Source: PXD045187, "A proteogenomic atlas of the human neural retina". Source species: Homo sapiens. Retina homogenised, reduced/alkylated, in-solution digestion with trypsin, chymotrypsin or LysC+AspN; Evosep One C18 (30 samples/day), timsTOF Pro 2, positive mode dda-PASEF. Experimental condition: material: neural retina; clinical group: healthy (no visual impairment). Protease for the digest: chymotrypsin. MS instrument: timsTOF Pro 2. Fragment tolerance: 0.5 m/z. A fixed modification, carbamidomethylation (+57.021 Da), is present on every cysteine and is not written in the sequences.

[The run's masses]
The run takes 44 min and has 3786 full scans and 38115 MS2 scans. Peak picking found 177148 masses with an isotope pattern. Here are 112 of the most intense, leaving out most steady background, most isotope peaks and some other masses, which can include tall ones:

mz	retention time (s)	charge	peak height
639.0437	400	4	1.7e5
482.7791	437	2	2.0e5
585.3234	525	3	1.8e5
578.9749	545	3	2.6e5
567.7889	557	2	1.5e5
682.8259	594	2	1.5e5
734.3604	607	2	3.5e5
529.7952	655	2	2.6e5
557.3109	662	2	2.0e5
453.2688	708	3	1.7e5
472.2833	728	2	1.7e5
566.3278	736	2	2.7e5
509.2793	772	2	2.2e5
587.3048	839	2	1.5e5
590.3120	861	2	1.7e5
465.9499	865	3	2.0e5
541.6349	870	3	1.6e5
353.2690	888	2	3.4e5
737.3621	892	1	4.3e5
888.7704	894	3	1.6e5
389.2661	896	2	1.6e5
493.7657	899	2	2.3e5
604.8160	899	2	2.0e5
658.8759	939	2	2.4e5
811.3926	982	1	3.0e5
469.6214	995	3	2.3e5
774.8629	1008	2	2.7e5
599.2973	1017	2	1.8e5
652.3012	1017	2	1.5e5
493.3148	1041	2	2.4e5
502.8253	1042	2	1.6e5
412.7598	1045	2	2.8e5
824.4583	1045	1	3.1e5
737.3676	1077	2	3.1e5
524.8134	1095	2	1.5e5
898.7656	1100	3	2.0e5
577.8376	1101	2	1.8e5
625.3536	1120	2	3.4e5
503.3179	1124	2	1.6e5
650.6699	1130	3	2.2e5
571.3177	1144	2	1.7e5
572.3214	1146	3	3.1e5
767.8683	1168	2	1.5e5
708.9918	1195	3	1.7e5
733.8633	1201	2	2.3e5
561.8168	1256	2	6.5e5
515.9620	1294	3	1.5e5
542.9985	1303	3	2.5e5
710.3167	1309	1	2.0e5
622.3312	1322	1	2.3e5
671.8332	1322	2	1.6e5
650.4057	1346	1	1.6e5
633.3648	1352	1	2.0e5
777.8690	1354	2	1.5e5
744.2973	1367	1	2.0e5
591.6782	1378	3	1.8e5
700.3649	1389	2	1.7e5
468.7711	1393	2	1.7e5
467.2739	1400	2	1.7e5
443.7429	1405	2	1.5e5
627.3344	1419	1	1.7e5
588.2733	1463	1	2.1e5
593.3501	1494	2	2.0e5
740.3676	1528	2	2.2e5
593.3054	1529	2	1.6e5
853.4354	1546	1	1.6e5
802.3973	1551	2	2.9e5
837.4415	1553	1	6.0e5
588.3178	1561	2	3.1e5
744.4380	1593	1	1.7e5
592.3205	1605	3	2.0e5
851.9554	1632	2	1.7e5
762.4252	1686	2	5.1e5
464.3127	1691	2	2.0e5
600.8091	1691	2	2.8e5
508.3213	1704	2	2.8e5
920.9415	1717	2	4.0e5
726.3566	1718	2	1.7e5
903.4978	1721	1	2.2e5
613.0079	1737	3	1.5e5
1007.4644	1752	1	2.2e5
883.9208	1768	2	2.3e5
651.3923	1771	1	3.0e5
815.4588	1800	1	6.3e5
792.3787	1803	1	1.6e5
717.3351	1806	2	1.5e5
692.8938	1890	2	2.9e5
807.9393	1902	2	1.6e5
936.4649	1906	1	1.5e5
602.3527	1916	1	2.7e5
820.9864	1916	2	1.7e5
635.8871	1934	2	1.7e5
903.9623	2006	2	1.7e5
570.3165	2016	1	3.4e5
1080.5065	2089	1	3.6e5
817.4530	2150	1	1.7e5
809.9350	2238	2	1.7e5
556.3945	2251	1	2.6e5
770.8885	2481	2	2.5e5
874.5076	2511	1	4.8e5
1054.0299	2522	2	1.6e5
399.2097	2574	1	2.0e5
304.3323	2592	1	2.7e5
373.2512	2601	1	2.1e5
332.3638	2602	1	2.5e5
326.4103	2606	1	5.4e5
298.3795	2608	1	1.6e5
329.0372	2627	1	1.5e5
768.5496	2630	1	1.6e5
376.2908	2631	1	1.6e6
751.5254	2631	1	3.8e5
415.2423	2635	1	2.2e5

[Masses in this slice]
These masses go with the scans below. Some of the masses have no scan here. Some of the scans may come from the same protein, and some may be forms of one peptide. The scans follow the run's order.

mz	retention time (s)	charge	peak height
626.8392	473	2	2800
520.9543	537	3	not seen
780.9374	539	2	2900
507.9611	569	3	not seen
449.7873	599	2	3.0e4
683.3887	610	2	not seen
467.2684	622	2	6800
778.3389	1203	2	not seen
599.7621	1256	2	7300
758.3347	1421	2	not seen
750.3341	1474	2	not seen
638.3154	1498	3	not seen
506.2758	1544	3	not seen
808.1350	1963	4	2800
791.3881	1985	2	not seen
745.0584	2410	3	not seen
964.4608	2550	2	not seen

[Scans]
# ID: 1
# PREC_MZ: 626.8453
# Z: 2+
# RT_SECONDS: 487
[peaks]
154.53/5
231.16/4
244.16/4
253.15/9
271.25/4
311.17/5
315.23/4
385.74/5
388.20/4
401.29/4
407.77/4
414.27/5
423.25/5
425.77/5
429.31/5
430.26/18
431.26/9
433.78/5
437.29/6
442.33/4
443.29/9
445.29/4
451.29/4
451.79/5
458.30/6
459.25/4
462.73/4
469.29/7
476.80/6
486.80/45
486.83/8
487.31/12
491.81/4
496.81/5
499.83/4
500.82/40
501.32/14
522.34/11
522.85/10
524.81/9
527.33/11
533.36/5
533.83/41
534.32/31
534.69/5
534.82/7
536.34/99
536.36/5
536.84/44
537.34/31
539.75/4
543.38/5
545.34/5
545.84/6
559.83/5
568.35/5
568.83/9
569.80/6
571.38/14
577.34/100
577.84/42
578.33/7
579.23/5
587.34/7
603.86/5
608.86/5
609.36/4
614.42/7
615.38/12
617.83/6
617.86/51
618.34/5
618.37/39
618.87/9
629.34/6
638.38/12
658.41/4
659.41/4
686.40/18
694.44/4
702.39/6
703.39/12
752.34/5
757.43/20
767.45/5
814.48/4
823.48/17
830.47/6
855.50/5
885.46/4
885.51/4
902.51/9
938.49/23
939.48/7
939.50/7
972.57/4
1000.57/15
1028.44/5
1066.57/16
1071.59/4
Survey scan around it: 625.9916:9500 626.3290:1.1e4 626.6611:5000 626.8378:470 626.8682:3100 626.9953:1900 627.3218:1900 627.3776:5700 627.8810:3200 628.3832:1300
Rank 1: VSKDGKSKGIAY (confidence 99%)
Fragment matches: 253.15 [y2], 315.23 [b3], 423.25 [y4], 430.26 [b4], 469.29 [b5-H2O], 487.31 [b5], 500.82 [b10++], 524.81 [y10-H2O++], 533.36 [y5-H2O], 533.83 [y10++], 536.34 [b11++], 577.34 [y11++], 587.34 [a6], 615.38 [b6], 617.86 [prec-H2O++], 638.38 [y6], 702.39 [b7], 823.48 [y8], 830.47 [b8], 938.49 [y9], 939.48 [y9 isotope], 972.57 [a10], 1000.57 [b10], 1066.57 [y10], 1071.59 [b11]

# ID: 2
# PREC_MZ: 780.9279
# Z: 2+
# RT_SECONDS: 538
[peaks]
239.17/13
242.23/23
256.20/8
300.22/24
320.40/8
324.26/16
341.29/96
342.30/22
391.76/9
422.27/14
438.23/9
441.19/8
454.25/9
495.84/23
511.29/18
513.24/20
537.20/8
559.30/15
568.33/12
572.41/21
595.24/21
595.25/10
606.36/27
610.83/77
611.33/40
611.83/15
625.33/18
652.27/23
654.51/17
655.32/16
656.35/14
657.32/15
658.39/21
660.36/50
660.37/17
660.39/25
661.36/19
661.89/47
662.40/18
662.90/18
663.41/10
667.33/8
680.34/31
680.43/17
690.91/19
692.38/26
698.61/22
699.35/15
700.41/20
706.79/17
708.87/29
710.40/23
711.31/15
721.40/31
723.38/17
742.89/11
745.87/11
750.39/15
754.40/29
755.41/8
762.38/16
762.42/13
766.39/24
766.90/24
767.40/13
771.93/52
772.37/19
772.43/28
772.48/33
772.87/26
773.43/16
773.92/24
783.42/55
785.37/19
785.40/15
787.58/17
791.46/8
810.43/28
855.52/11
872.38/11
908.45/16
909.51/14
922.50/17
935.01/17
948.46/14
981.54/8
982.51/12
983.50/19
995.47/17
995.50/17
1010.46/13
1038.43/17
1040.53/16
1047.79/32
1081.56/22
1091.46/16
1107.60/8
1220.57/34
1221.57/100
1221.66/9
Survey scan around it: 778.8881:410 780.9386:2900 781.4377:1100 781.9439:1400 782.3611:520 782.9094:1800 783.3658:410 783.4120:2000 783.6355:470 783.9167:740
Rank 1: IKVPQNQNGKSKGY (confidence 99%)
Fragment matches: 239.17 [y2], 242.23 [b2], 324.26 [b3-NH3], 341.29 [b3], 438.23 [b4], 441.19 [y8++], 454.25 [y4], 610.83 [y11++], 660.36 [y12++], 661.89 [b12++], 680.34 [b6], 771.93 [prec-H2O++], 791.46 [b7-NH3], 922.50 [b8], 995.50 [y9], 1107.60 [b10], 1220.57 [y11]

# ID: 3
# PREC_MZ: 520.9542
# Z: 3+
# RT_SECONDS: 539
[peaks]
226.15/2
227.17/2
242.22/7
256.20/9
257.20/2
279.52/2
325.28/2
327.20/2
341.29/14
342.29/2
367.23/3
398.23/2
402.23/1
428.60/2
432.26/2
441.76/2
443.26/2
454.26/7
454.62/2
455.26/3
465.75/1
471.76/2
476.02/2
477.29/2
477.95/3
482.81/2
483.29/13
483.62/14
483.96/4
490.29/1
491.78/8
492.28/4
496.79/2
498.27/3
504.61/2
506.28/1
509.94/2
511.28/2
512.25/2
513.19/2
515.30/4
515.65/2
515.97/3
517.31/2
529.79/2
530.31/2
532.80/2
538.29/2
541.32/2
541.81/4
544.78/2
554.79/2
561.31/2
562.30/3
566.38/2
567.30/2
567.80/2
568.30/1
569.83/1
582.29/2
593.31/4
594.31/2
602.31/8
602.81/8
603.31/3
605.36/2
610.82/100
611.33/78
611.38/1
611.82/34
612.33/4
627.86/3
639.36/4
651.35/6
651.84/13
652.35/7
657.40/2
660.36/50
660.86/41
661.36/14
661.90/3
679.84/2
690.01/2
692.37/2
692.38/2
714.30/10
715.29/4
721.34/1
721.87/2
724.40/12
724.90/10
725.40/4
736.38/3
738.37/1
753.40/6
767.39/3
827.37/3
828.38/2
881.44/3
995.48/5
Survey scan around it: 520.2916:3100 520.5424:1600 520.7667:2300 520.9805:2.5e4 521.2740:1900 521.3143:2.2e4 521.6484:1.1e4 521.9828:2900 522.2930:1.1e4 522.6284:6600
Same neutral mass as scan 2, at another charge and at about the same time. The peaks in common include that scan's b2, b3, y4, y9, y11++ and y12++.
Rank 1: IKVPQNQNGKSKGY (confidence 99%)
Fragment matches: 242.22 [b2], 341.29 [b3], 367.23 [y3], 454.26 [y4], 483.62 [y13+++], 498.27 [y9++], 562.30 [y10++], 582.29 [y5], 610.82 [y11++], 639.36 [y6], 660.36 [y12++], 724.40 [y13++], 753.40 [y7], 881.44 [y8], 995.48 [y9]

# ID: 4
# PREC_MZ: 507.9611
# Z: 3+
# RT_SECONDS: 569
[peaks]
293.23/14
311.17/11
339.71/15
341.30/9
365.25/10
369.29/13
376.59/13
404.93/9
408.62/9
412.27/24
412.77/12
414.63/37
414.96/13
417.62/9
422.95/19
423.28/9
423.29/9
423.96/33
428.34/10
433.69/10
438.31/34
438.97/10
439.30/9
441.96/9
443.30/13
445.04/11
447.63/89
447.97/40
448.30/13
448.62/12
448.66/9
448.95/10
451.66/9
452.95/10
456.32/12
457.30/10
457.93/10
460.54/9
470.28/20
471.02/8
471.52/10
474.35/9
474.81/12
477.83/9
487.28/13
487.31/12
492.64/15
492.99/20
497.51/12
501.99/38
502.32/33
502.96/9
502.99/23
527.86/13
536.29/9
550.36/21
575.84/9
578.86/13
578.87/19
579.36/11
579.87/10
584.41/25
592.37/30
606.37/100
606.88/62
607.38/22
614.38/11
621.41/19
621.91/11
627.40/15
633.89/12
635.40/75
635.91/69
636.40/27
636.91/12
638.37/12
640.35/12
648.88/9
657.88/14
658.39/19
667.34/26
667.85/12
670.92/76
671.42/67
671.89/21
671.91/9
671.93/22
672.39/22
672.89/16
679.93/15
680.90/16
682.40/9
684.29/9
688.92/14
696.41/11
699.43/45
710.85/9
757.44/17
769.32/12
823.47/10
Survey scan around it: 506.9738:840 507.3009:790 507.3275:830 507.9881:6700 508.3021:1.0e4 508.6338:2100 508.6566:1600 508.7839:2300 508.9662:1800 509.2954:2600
Against scan 1, this peptide measures about 269.19 Da heavier. Shared peaks include scan 1's y4, y6 and y8. Shifted by that mass, divided by the ion's charge: that scan's b3 to 584.41 (b5 here), b4 to 699.43 (b6 here), b10++ to 635.40 (b12++ here), b11++ to 670.92 (b13++ here).
Rank 1: RLVSKDGKSKGIAY (confidence 99%)
Fragment matches: 369.29 [b3], 423.29 [y4], 438.31 [b4-H2O], 447.63 [b13+++], 456.32 [b4], 501.99 [prec-H2O+++], 584.41 [b5], 635.40 [b12++], 638.37 [y6], 670.92 [b13++], 699.43 [b6], 823.47 [y8]

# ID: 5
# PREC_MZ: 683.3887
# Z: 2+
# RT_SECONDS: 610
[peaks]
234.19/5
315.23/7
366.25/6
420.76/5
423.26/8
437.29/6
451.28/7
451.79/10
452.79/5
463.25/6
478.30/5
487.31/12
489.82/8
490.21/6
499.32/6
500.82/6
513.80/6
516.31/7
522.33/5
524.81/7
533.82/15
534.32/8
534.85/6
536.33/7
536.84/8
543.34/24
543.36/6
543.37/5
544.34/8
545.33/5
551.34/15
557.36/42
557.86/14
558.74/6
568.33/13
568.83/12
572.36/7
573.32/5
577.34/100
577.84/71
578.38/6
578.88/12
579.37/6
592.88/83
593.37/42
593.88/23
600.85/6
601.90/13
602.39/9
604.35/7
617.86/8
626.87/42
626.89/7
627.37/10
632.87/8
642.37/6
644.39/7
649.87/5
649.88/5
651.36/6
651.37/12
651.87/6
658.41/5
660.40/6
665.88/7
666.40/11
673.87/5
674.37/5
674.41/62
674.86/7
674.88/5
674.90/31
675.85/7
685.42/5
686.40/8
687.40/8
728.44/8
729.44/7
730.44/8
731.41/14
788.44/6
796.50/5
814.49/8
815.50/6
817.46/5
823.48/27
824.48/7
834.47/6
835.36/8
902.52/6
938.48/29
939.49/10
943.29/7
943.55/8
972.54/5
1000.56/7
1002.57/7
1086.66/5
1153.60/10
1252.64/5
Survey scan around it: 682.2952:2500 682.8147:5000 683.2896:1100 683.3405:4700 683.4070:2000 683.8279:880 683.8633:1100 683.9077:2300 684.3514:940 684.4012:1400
Compared with scan 1, this peptide measures about 113.09 Da heavier. Shared peaks include that scan's y4, y8, y9, y10++ and y11++. Moved by the same mass, divided by the ion's charge: scan 1's b4 to 543.34 (b5 here), b6 to 728.44 (b7 here), b8 to 943.55 (b9 here), b10++ to 557.36 (b11++ here), b11++ to 592.88 (b12++ here).
Rank 1: LVSKDGKSKGIAY (confidence 99%)
Fragment matches: 366.25 [y3], 423.26 [y4], 533.82 [y10++], 543.34 [b5], 551.34 [y5], 557.36 [b11++], 568.33 [y11-H2O++], 577.34 [y11++], 592.88 [b12++], 626.87 [y12++], 674.41 [prec-H2O++], 728.44 [b7], 823.48 [y8], 824.48 [y8 isotope], 938.48 [y9], 939.49 [y9 isotope], 943.55 [b9], 1000.56 [b10], 1153.60 [y11], 1252.64 [y12]

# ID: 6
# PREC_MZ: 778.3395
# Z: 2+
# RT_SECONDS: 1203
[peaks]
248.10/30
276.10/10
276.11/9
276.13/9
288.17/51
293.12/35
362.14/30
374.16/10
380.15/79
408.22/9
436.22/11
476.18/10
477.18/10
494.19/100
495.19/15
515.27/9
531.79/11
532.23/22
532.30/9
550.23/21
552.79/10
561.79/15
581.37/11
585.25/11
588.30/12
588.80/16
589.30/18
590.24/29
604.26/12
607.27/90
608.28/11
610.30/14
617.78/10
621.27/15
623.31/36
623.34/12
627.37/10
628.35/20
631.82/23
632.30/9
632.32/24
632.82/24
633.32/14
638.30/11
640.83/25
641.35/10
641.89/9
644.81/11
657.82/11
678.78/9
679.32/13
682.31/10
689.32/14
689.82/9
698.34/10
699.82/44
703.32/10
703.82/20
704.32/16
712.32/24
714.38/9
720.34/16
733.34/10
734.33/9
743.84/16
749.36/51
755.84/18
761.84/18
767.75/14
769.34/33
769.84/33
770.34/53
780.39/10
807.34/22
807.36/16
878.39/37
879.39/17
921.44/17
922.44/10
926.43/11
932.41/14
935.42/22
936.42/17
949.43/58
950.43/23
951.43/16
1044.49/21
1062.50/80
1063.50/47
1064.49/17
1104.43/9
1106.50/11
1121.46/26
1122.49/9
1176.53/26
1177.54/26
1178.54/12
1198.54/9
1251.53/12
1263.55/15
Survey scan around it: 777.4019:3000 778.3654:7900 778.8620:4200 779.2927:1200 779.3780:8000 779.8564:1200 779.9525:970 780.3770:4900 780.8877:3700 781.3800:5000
Rank 1: ASFEDAKEALNSCN (confidence 99%)
Fragment matches: 276.10 [y2-NH3], 288.17 [b3-H2O], 293.12 [y2], 362.14 [y3-H2O], 380.15 [y3], 476.18 [y4-H2O], 477.18 [y4-NH3], 494.19 [y4], 495.19 [y4 isotope], 532.23 [b5-H2O], 550.23 [b5], 590.24 [y5-NH3], 607.27 [y5], 608.28 [y5 isotope], 621.27 [b6], 749.36 [b7], 769.34 [prec-H2O++], 807.34 [y7], 878.39 [b8], 879.39 [b8 isotope], 932.41 [b9-NH3], 935.42 [y8], 936.42 [y8 isotope], 949.43 [b9], 950.43 [b9 isotope], 1044.49 [b10-H2O], 1062.50 [b10], 1063.50 [b10 isotope], 1104.43 [y10-NH3], 1121.46 [y10], 1122.49 [y10 isotope], 1176.53 [b11], 1263.55 [b12]

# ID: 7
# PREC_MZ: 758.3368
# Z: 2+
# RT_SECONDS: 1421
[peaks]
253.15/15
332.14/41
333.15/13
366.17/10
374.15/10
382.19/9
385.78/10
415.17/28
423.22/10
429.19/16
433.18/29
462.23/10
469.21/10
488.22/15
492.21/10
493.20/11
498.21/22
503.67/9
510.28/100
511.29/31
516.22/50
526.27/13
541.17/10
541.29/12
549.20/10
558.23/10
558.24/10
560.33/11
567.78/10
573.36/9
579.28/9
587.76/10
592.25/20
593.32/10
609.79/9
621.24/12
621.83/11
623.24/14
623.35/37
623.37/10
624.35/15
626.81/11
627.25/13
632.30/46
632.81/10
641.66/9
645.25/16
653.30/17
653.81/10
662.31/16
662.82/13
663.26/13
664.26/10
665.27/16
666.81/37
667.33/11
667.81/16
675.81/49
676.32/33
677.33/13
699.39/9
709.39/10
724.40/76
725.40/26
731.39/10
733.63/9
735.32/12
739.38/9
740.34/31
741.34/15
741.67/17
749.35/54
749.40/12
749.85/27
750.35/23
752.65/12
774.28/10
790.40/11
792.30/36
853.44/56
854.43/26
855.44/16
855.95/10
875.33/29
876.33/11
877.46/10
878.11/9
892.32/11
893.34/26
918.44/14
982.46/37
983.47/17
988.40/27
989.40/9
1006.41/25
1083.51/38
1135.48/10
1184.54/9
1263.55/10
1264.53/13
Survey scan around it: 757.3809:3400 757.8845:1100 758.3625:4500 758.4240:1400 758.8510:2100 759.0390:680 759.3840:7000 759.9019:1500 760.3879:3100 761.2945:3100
Rank 1: SEDTTEETLKESF (confidence 99%)
Fragment matches: 253.15 [y2], 332.14 [b3], 382.19 [y3], 415.17 [b4-H2O], 433.18 [b4], 492.21 [y4-H2O or y8++], 493.20 [y4-NH3], 510.28 [y4], 511.29 [y4 isotope], 516.22 [b5-H2O], 623.35 [y5], 632.30 [b11++], 645.25 [b6-H2O], 675.81 [b12++], 724.40 [y6], 725.40 [y6 isotope], 749.35 [prec-H2O++], 774.28 [b7-H2O], 792.30 [b7], 853.44 [y7], 854.43 [y7 isotope], 875.33 [b8-H2O], 876.33 [b8-H2O isotope], 893.34 [b8], 982.46 [y8], 983.47 [y8 isotope], 988.40 [b9-H2O], 989.40 [b9-H2O isotope], 1006.41 [b9], 1083.51 [y9], 1184.54 [y10], 1263.55 [b11]

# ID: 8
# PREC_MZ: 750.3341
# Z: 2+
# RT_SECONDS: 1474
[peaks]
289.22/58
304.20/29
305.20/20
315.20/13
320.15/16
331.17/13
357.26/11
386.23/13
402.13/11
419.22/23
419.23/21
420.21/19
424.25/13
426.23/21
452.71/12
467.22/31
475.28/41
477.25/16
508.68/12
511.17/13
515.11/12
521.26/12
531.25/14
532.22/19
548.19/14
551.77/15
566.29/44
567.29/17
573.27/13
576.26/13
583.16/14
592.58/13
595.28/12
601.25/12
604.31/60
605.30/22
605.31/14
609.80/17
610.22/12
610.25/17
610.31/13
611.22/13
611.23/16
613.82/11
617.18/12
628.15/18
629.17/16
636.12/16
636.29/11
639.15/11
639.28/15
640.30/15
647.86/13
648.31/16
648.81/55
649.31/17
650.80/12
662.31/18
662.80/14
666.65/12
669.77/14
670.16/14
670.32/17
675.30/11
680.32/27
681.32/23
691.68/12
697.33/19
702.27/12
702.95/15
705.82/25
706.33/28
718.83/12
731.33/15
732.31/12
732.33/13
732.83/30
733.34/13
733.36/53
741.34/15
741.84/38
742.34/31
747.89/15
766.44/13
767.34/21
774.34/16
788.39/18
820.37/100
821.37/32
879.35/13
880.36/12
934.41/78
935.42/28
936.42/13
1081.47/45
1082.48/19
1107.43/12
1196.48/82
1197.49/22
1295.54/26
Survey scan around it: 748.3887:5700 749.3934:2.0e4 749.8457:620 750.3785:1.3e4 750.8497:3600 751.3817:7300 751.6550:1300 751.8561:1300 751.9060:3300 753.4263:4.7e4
Rank 1: GFVDFNSEEDAKAA (confidence 99%)
Fragment matches: 289.22 [y3], 304.20 [b3], 419.22 [b4], 475.28 [y5], 548.19 [b5-H2O], 566.29 [b5], 567.29 [b5 isotope], 604.31 [y6], 605.30 [y6 isotope], 648.31 [y12++], 662.31 [b6-H2O], 680.32 [b6], 733.36 [y7], 741.34 [prec-H2O++], 767.34 [b7], 820.37 [y8], 821.37 [y8 isotope], 879.35 [b8-NH3], 934.41 [y9], 935.42 [y9 isotope], 1081.47 [y10], 1082.48 [y10 isotope], 1196.48 [y11], 1197.49 [y11 isotope], 1295.54 [y12]

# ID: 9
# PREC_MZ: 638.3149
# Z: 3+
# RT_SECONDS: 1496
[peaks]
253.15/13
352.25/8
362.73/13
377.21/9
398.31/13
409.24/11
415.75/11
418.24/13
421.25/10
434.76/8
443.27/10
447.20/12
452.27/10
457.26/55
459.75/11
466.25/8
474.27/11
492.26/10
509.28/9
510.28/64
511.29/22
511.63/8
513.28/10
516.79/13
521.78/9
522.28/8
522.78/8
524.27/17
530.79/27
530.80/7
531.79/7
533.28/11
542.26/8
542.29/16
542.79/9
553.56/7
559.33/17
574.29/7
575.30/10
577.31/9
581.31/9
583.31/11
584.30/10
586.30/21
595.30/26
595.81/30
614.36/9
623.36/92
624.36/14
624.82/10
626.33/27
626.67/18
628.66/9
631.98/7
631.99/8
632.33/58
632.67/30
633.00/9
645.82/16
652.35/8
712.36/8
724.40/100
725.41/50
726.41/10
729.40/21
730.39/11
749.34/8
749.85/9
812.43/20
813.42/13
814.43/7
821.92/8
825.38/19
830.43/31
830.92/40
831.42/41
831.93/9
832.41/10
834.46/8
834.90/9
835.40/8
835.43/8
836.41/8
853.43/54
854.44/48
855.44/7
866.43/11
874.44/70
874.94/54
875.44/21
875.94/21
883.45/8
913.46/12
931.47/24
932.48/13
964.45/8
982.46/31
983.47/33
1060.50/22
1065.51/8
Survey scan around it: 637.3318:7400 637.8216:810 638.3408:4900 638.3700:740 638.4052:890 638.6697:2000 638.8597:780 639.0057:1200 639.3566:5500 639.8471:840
Compared with scan 7, this peptide measures about 397.26 Da heavier. Shared peaks include scan 7's y2, y4, y5, y6, y7 and y8. Shifted by that mass, divided by the ion's charge: that scan's b3 to 729.40 (b7 here), b4 to 830.43 (b8 here), b11++ to 830.92 (b15++ here), b12++ to 874.44 (b16++ here).
Rank 1: VKGLSEDTTEETLKESF (confidence 99%)
Fragment matches: 253.15 [y2], 398.31 [b4], 415.75 [b8++], 466.25 [b9++], 510.28 [y4], 511.29 [y4 isotope], 530.79 [b10++], 542.29 [y9++], 595.30 [b11++], 614.36 [b6], 623.36 [y5], 624.36 [y5 isotope], 632.33 [prec-H2O+++], 645.82 [b12++], 712.36 [b7-NH3], 724.40 [y6], 725.41 [y6 isotope], 729.40 [b7], 730.39 [b7 isotope], 749.34 [y13-H2O++], 812.43 [b8-H2O], 813.42 [b8-H2O isotope], 830.43 [b8], 830.92 [b15++], 836.41 [y7-NH3], 853.43 [y7], 874.44 [b16++], 913.46 [b9-H2O], 931.47 [b9], 932.48 [b9 isotope], 964.45 [y8-H2O], 982.46 [y8], 1060.50 [b10], 1065.51 [y9-H2O]

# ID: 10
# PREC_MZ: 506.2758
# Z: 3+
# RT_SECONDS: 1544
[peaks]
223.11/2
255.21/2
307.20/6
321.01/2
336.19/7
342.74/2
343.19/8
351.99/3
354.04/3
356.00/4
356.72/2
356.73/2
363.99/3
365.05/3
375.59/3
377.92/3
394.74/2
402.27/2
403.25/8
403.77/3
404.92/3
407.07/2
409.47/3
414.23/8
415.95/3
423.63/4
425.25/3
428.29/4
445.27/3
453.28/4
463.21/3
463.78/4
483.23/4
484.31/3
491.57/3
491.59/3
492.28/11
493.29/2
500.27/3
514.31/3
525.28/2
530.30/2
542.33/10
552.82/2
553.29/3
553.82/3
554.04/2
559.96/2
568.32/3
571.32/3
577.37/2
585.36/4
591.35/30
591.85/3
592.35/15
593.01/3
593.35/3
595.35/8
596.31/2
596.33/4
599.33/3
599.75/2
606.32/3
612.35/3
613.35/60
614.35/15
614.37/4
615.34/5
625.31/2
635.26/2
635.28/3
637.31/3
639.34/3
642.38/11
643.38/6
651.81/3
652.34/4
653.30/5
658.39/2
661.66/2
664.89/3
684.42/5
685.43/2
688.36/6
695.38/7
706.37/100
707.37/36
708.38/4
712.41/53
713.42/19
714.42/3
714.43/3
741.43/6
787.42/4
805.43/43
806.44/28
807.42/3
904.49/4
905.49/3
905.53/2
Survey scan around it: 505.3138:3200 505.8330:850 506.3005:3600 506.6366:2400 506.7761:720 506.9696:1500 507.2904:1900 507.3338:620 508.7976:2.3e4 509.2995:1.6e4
Rank 1: AKNDLAVVDVRIGM(ox) (confidence 99%)
Fragment matches: 223.11 [y2], 336.19 [y3], 492.28 [y4], 493.29 [y4 isotope], 542.33 [b5], 591.35 [y5], 595.35 [b6-H2O], 613.35 [b6], 614.35 [b6 isotope], 706.37 [y6], 707.37 [y6 isotope], 712.41 [b7], 713.42 [b7 isotope], 805.43 [y7], 806.44 [y7 isotope], 904.49 [y8]

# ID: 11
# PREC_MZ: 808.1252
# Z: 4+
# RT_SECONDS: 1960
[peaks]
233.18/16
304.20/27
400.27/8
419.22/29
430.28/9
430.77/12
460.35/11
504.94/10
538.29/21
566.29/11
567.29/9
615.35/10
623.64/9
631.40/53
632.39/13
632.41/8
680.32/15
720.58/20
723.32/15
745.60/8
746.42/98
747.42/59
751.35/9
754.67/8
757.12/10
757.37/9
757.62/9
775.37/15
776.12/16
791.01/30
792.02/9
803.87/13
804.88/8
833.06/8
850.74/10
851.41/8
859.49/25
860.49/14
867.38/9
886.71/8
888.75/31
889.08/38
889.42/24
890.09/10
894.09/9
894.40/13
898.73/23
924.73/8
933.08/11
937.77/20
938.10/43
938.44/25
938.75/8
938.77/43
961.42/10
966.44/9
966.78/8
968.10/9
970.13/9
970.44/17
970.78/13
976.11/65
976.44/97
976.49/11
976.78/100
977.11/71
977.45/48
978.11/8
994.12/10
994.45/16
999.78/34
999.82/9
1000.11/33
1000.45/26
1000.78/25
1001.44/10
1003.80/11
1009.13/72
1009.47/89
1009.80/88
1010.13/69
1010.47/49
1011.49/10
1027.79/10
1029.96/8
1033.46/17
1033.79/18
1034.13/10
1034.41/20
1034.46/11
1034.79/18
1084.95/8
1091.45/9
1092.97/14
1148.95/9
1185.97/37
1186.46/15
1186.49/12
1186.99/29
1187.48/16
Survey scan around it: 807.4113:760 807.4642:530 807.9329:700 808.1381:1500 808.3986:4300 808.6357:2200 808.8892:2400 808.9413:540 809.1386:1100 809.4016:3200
Compared with scan 8, this peptide measures about 1729.82 Da heavier. Shared peaks include scan 8's b3, b4, b5 and b6.
Rank 1: GFVDFNSEEDAKAAKEAMEDGEIDGNKVTL (confidence 99%)
Fragment matches: 233.18 [y2], 304.20 [b3], 419.22 [b4], 460.35 [y4], 566.29 [b5], 631.40 [y6], 632.39 [y6 isotope], 680.32 [b6], 746.42 [y7], 747.42 [y7 isotope], 803.87 [prec-H2O++++], 859.49 [y8], 860.49 [y8 isotope], 889.08 [y25+++], 938.10 [y26+++], 976.44 [y27+++], 1000.11 [b28+++], 1009.47 [y28+++], 1092.97 [b20++], 1185.97 [b22++]

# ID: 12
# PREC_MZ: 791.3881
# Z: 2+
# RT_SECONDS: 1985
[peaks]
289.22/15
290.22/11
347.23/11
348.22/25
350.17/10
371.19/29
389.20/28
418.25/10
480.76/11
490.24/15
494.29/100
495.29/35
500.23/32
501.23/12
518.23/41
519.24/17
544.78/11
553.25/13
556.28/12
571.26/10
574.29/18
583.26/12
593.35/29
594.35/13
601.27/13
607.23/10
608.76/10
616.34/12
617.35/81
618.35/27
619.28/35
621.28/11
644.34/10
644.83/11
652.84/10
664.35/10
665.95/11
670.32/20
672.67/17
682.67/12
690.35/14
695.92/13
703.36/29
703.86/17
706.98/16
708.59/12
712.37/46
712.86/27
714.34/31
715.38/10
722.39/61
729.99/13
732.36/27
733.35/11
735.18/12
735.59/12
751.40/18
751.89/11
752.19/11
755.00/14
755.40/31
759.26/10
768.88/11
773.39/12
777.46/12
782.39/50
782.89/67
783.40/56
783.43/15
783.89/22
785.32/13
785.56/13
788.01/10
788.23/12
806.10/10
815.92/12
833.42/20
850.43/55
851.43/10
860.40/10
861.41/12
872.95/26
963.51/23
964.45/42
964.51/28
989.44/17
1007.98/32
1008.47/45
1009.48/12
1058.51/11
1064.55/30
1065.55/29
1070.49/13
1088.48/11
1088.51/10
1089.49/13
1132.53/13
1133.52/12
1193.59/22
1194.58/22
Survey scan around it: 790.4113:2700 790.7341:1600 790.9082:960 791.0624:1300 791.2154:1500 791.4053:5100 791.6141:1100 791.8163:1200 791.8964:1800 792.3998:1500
Rank 1: SATEETLQEVFEKA (confidence 99%)
Fragment matches: 347.23 [y3], 371.19 [b4-H2O], 389.20 [b4], 490.24 [a5], 494.29 [y4], 495.29 [y4 isotope], 500.23 [b5-H2O], 501.23 [b5-H2O isotope], 518.23 [b5], 519.24 [b5 isotope], 593.35 [y5], 594.35 [y5 isotope], 601.27 [b6-H2O], 619.28 [b6], 712.37 [y12++], 714.34 [b7-H2O], 715.38 [b7-H2O isotope], 722.39 [y6], 732.36 [b7], 733.35 [b7 isotope], 782.39 [prec-H2O++], 833.42 [y7-NH3], 850.43 [y7], 851.43 [y7 isotope], 860.40 [b8], 963.51 [y8], 989.44 [b9], 1064.55 [y9], 1070.49 [b10-H2O], 1088.48 [b10], 1193.59 [y10]

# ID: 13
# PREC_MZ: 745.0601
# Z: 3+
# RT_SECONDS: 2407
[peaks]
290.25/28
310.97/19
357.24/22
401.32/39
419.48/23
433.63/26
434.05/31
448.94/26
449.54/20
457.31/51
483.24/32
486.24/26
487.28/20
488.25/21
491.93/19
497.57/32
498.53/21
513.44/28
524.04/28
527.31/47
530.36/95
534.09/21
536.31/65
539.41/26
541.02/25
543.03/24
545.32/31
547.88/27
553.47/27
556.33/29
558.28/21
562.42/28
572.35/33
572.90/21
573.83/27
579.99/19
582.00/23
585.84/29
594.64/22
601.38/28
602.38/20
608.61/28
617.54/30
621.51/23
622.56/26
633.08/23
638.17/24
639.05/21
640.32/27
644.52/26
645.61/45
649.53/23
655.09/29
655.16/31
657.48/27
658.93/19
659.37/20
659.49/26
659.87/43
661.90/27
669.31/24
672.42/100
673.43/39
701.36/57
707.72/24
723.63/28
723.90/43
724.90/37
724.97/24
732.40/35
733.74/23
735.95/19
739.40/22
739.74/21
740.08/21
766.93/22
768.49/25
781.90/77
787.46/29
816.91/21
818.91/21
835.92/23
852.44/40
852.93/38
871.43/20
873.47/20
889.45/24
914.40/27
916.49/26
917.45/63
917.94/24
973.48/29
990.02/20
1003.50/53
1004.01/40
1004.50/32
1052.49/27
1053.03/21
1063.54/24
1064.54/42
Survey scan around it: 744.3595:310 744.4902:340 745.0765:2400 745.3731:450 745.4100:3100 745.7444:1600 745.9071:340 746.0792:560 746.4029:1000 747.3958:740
Rank 1: KVTQDELKEVFEDAAEIRL (confidence 99%)
Fragment matches: 401.32 [y3], 457.31 [b4], 483.24 [b12+++], 530.36 [y4], 536.31 [b9++], 572.35 [b5], 582.00 [y10++], 585.84 [b10++], 601.38 [y5], 659.49 [b11++], 672.42 [y6], 673.43 [y6 isotope], 701.36 [b6], 723.90 [b12++], 766.93 [y13++], 787.46 [y7], 816.91 [b14++], 852.44 [b15++], 916.49 [y8], 973.48 [b17++], 1003.50 [y17++], 1053.03 [y18++], 1063.54 [y9]

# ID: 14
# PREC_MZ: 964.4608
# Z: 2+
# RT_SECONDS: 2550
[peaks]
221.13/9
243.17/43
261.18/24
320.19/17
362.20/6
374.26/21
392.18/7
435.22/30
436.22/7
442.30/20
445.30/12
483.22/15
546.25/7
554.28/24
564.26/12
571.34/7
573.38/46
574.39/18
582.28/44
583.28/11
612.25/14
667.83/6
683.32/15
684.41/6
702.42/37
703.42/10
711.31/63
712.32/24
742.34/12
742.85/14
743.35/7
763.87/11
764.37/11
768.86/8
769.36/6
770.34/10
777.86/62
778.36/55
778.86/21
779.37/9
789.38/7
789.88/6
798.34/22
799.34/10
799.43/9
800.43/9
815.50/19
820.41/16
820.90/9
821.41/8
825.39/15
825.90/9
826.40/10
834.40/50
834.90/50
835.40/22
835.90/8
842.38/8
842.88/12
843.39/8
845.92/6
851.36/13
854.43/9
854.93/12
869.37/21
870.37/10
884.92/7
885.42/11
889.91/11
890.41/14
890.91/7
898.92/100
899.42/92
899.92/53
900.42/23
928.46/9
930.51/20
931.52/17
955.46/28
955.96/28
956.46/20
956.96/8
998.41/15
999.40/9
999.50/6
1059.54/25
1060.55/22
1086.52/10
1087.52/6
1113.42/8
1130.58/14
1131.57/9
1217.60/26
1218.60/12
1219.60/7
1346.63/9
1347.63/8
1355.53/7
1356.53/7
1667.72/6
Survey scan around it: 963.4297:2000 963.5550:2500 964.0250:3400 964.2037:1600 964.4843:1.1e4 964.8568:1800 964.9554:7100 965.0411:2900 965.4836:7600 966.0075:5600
Rank 1: GYVDFESAEDLEKALEL (confidence 99%)
Fragment matches: 221.13 [b2], 243.17 [y2-H2O], 261.18 [y2], 320.19 [b3], 374.26 [y3], 435.22 [b4], 436.22 [b4 isotope], 445.30 [y4], 554.28 [a5], 564.26 [b5-H2O], 573.38 [y5], 574.39 [y5 isotope], 582.28 [b5], 583.28 [b5 isotope], 683.32 [a6], 702.42 [y6], 703.42 [y6 isotope], 711.31 [b6], 712.32 [b6 isotope], 742.34 [b13++], 770.34 [a7], 777.86 [b14++], 798.34 [b7], 799.34 [b7 isotope], 815.50 [y7], 834.40 [b15++], 851.36 [b8-H2O], 854.43 [y15++], 869.37 [b8], 870.37 [b8 isotope], 898.92 [b16++], 930.51 [y8], 955.46 [prec-H2O++], 998.41 [b9], 999.40 [b9 isotope], 1059.54 [y9], 1113.42 [b10], 1130.58 [y10], 1131.57 [y10 isotope], 1217.60 [y11], 1218.60 [y11 isotope], 1346.63 [y12], 1347.63 [y12 isotope], 1355.53 [b12], 1356.53 [b12 isotope], 1667.72 [b15]

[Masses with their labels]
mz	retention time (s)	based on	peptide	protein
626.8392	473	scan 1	VSKDGKSKGIAY	NCL
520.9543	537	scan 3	IKVPQNQNGKSKGY	NCL
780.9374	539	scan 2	IKVPQNQNGKSKGY	NCL
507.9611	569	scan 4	RLVSKDGKSKGIAY	NCL
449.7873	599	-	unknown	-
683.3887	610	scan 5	LVSKDGKSKGIAY	NCL
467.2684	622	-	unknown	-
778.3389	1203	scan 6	ASFEDAKEALNSCN	NCL
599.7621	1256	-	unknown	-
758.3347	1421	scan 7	SEDTTEETLKESF	NCL
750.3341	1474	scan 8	GFVDFNSEEDAKAA	NCL
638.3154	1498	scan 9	VKGLSEDTTEETLKESF	NCL
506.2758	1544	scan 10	AKNDLAVVDVRIGM(ox)	NCL
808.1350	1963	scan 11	GFVDFNSEEDAKAAKEAMEDGEIDGNKVTL	NCL
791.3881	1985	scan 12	SATEETLQEVFEKA	NCL
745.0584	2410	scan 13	KVTQDELKEVFEDAAEIRL	NCL
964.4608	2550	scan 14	GYVDFESAEDLEKALEL	NCL

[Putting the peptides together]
- Scans 1, 2, 3, 4, 5, 6, 7, 8, 9, 10, 11, 12, 13 and 14: 13 peptides of Nucleolin (NCL, P19338). These scans cover residues 332-345, 350-366, 403-433, 496-509, 512-525, 531-544, 576-592 and 613-642 of its 710 residues.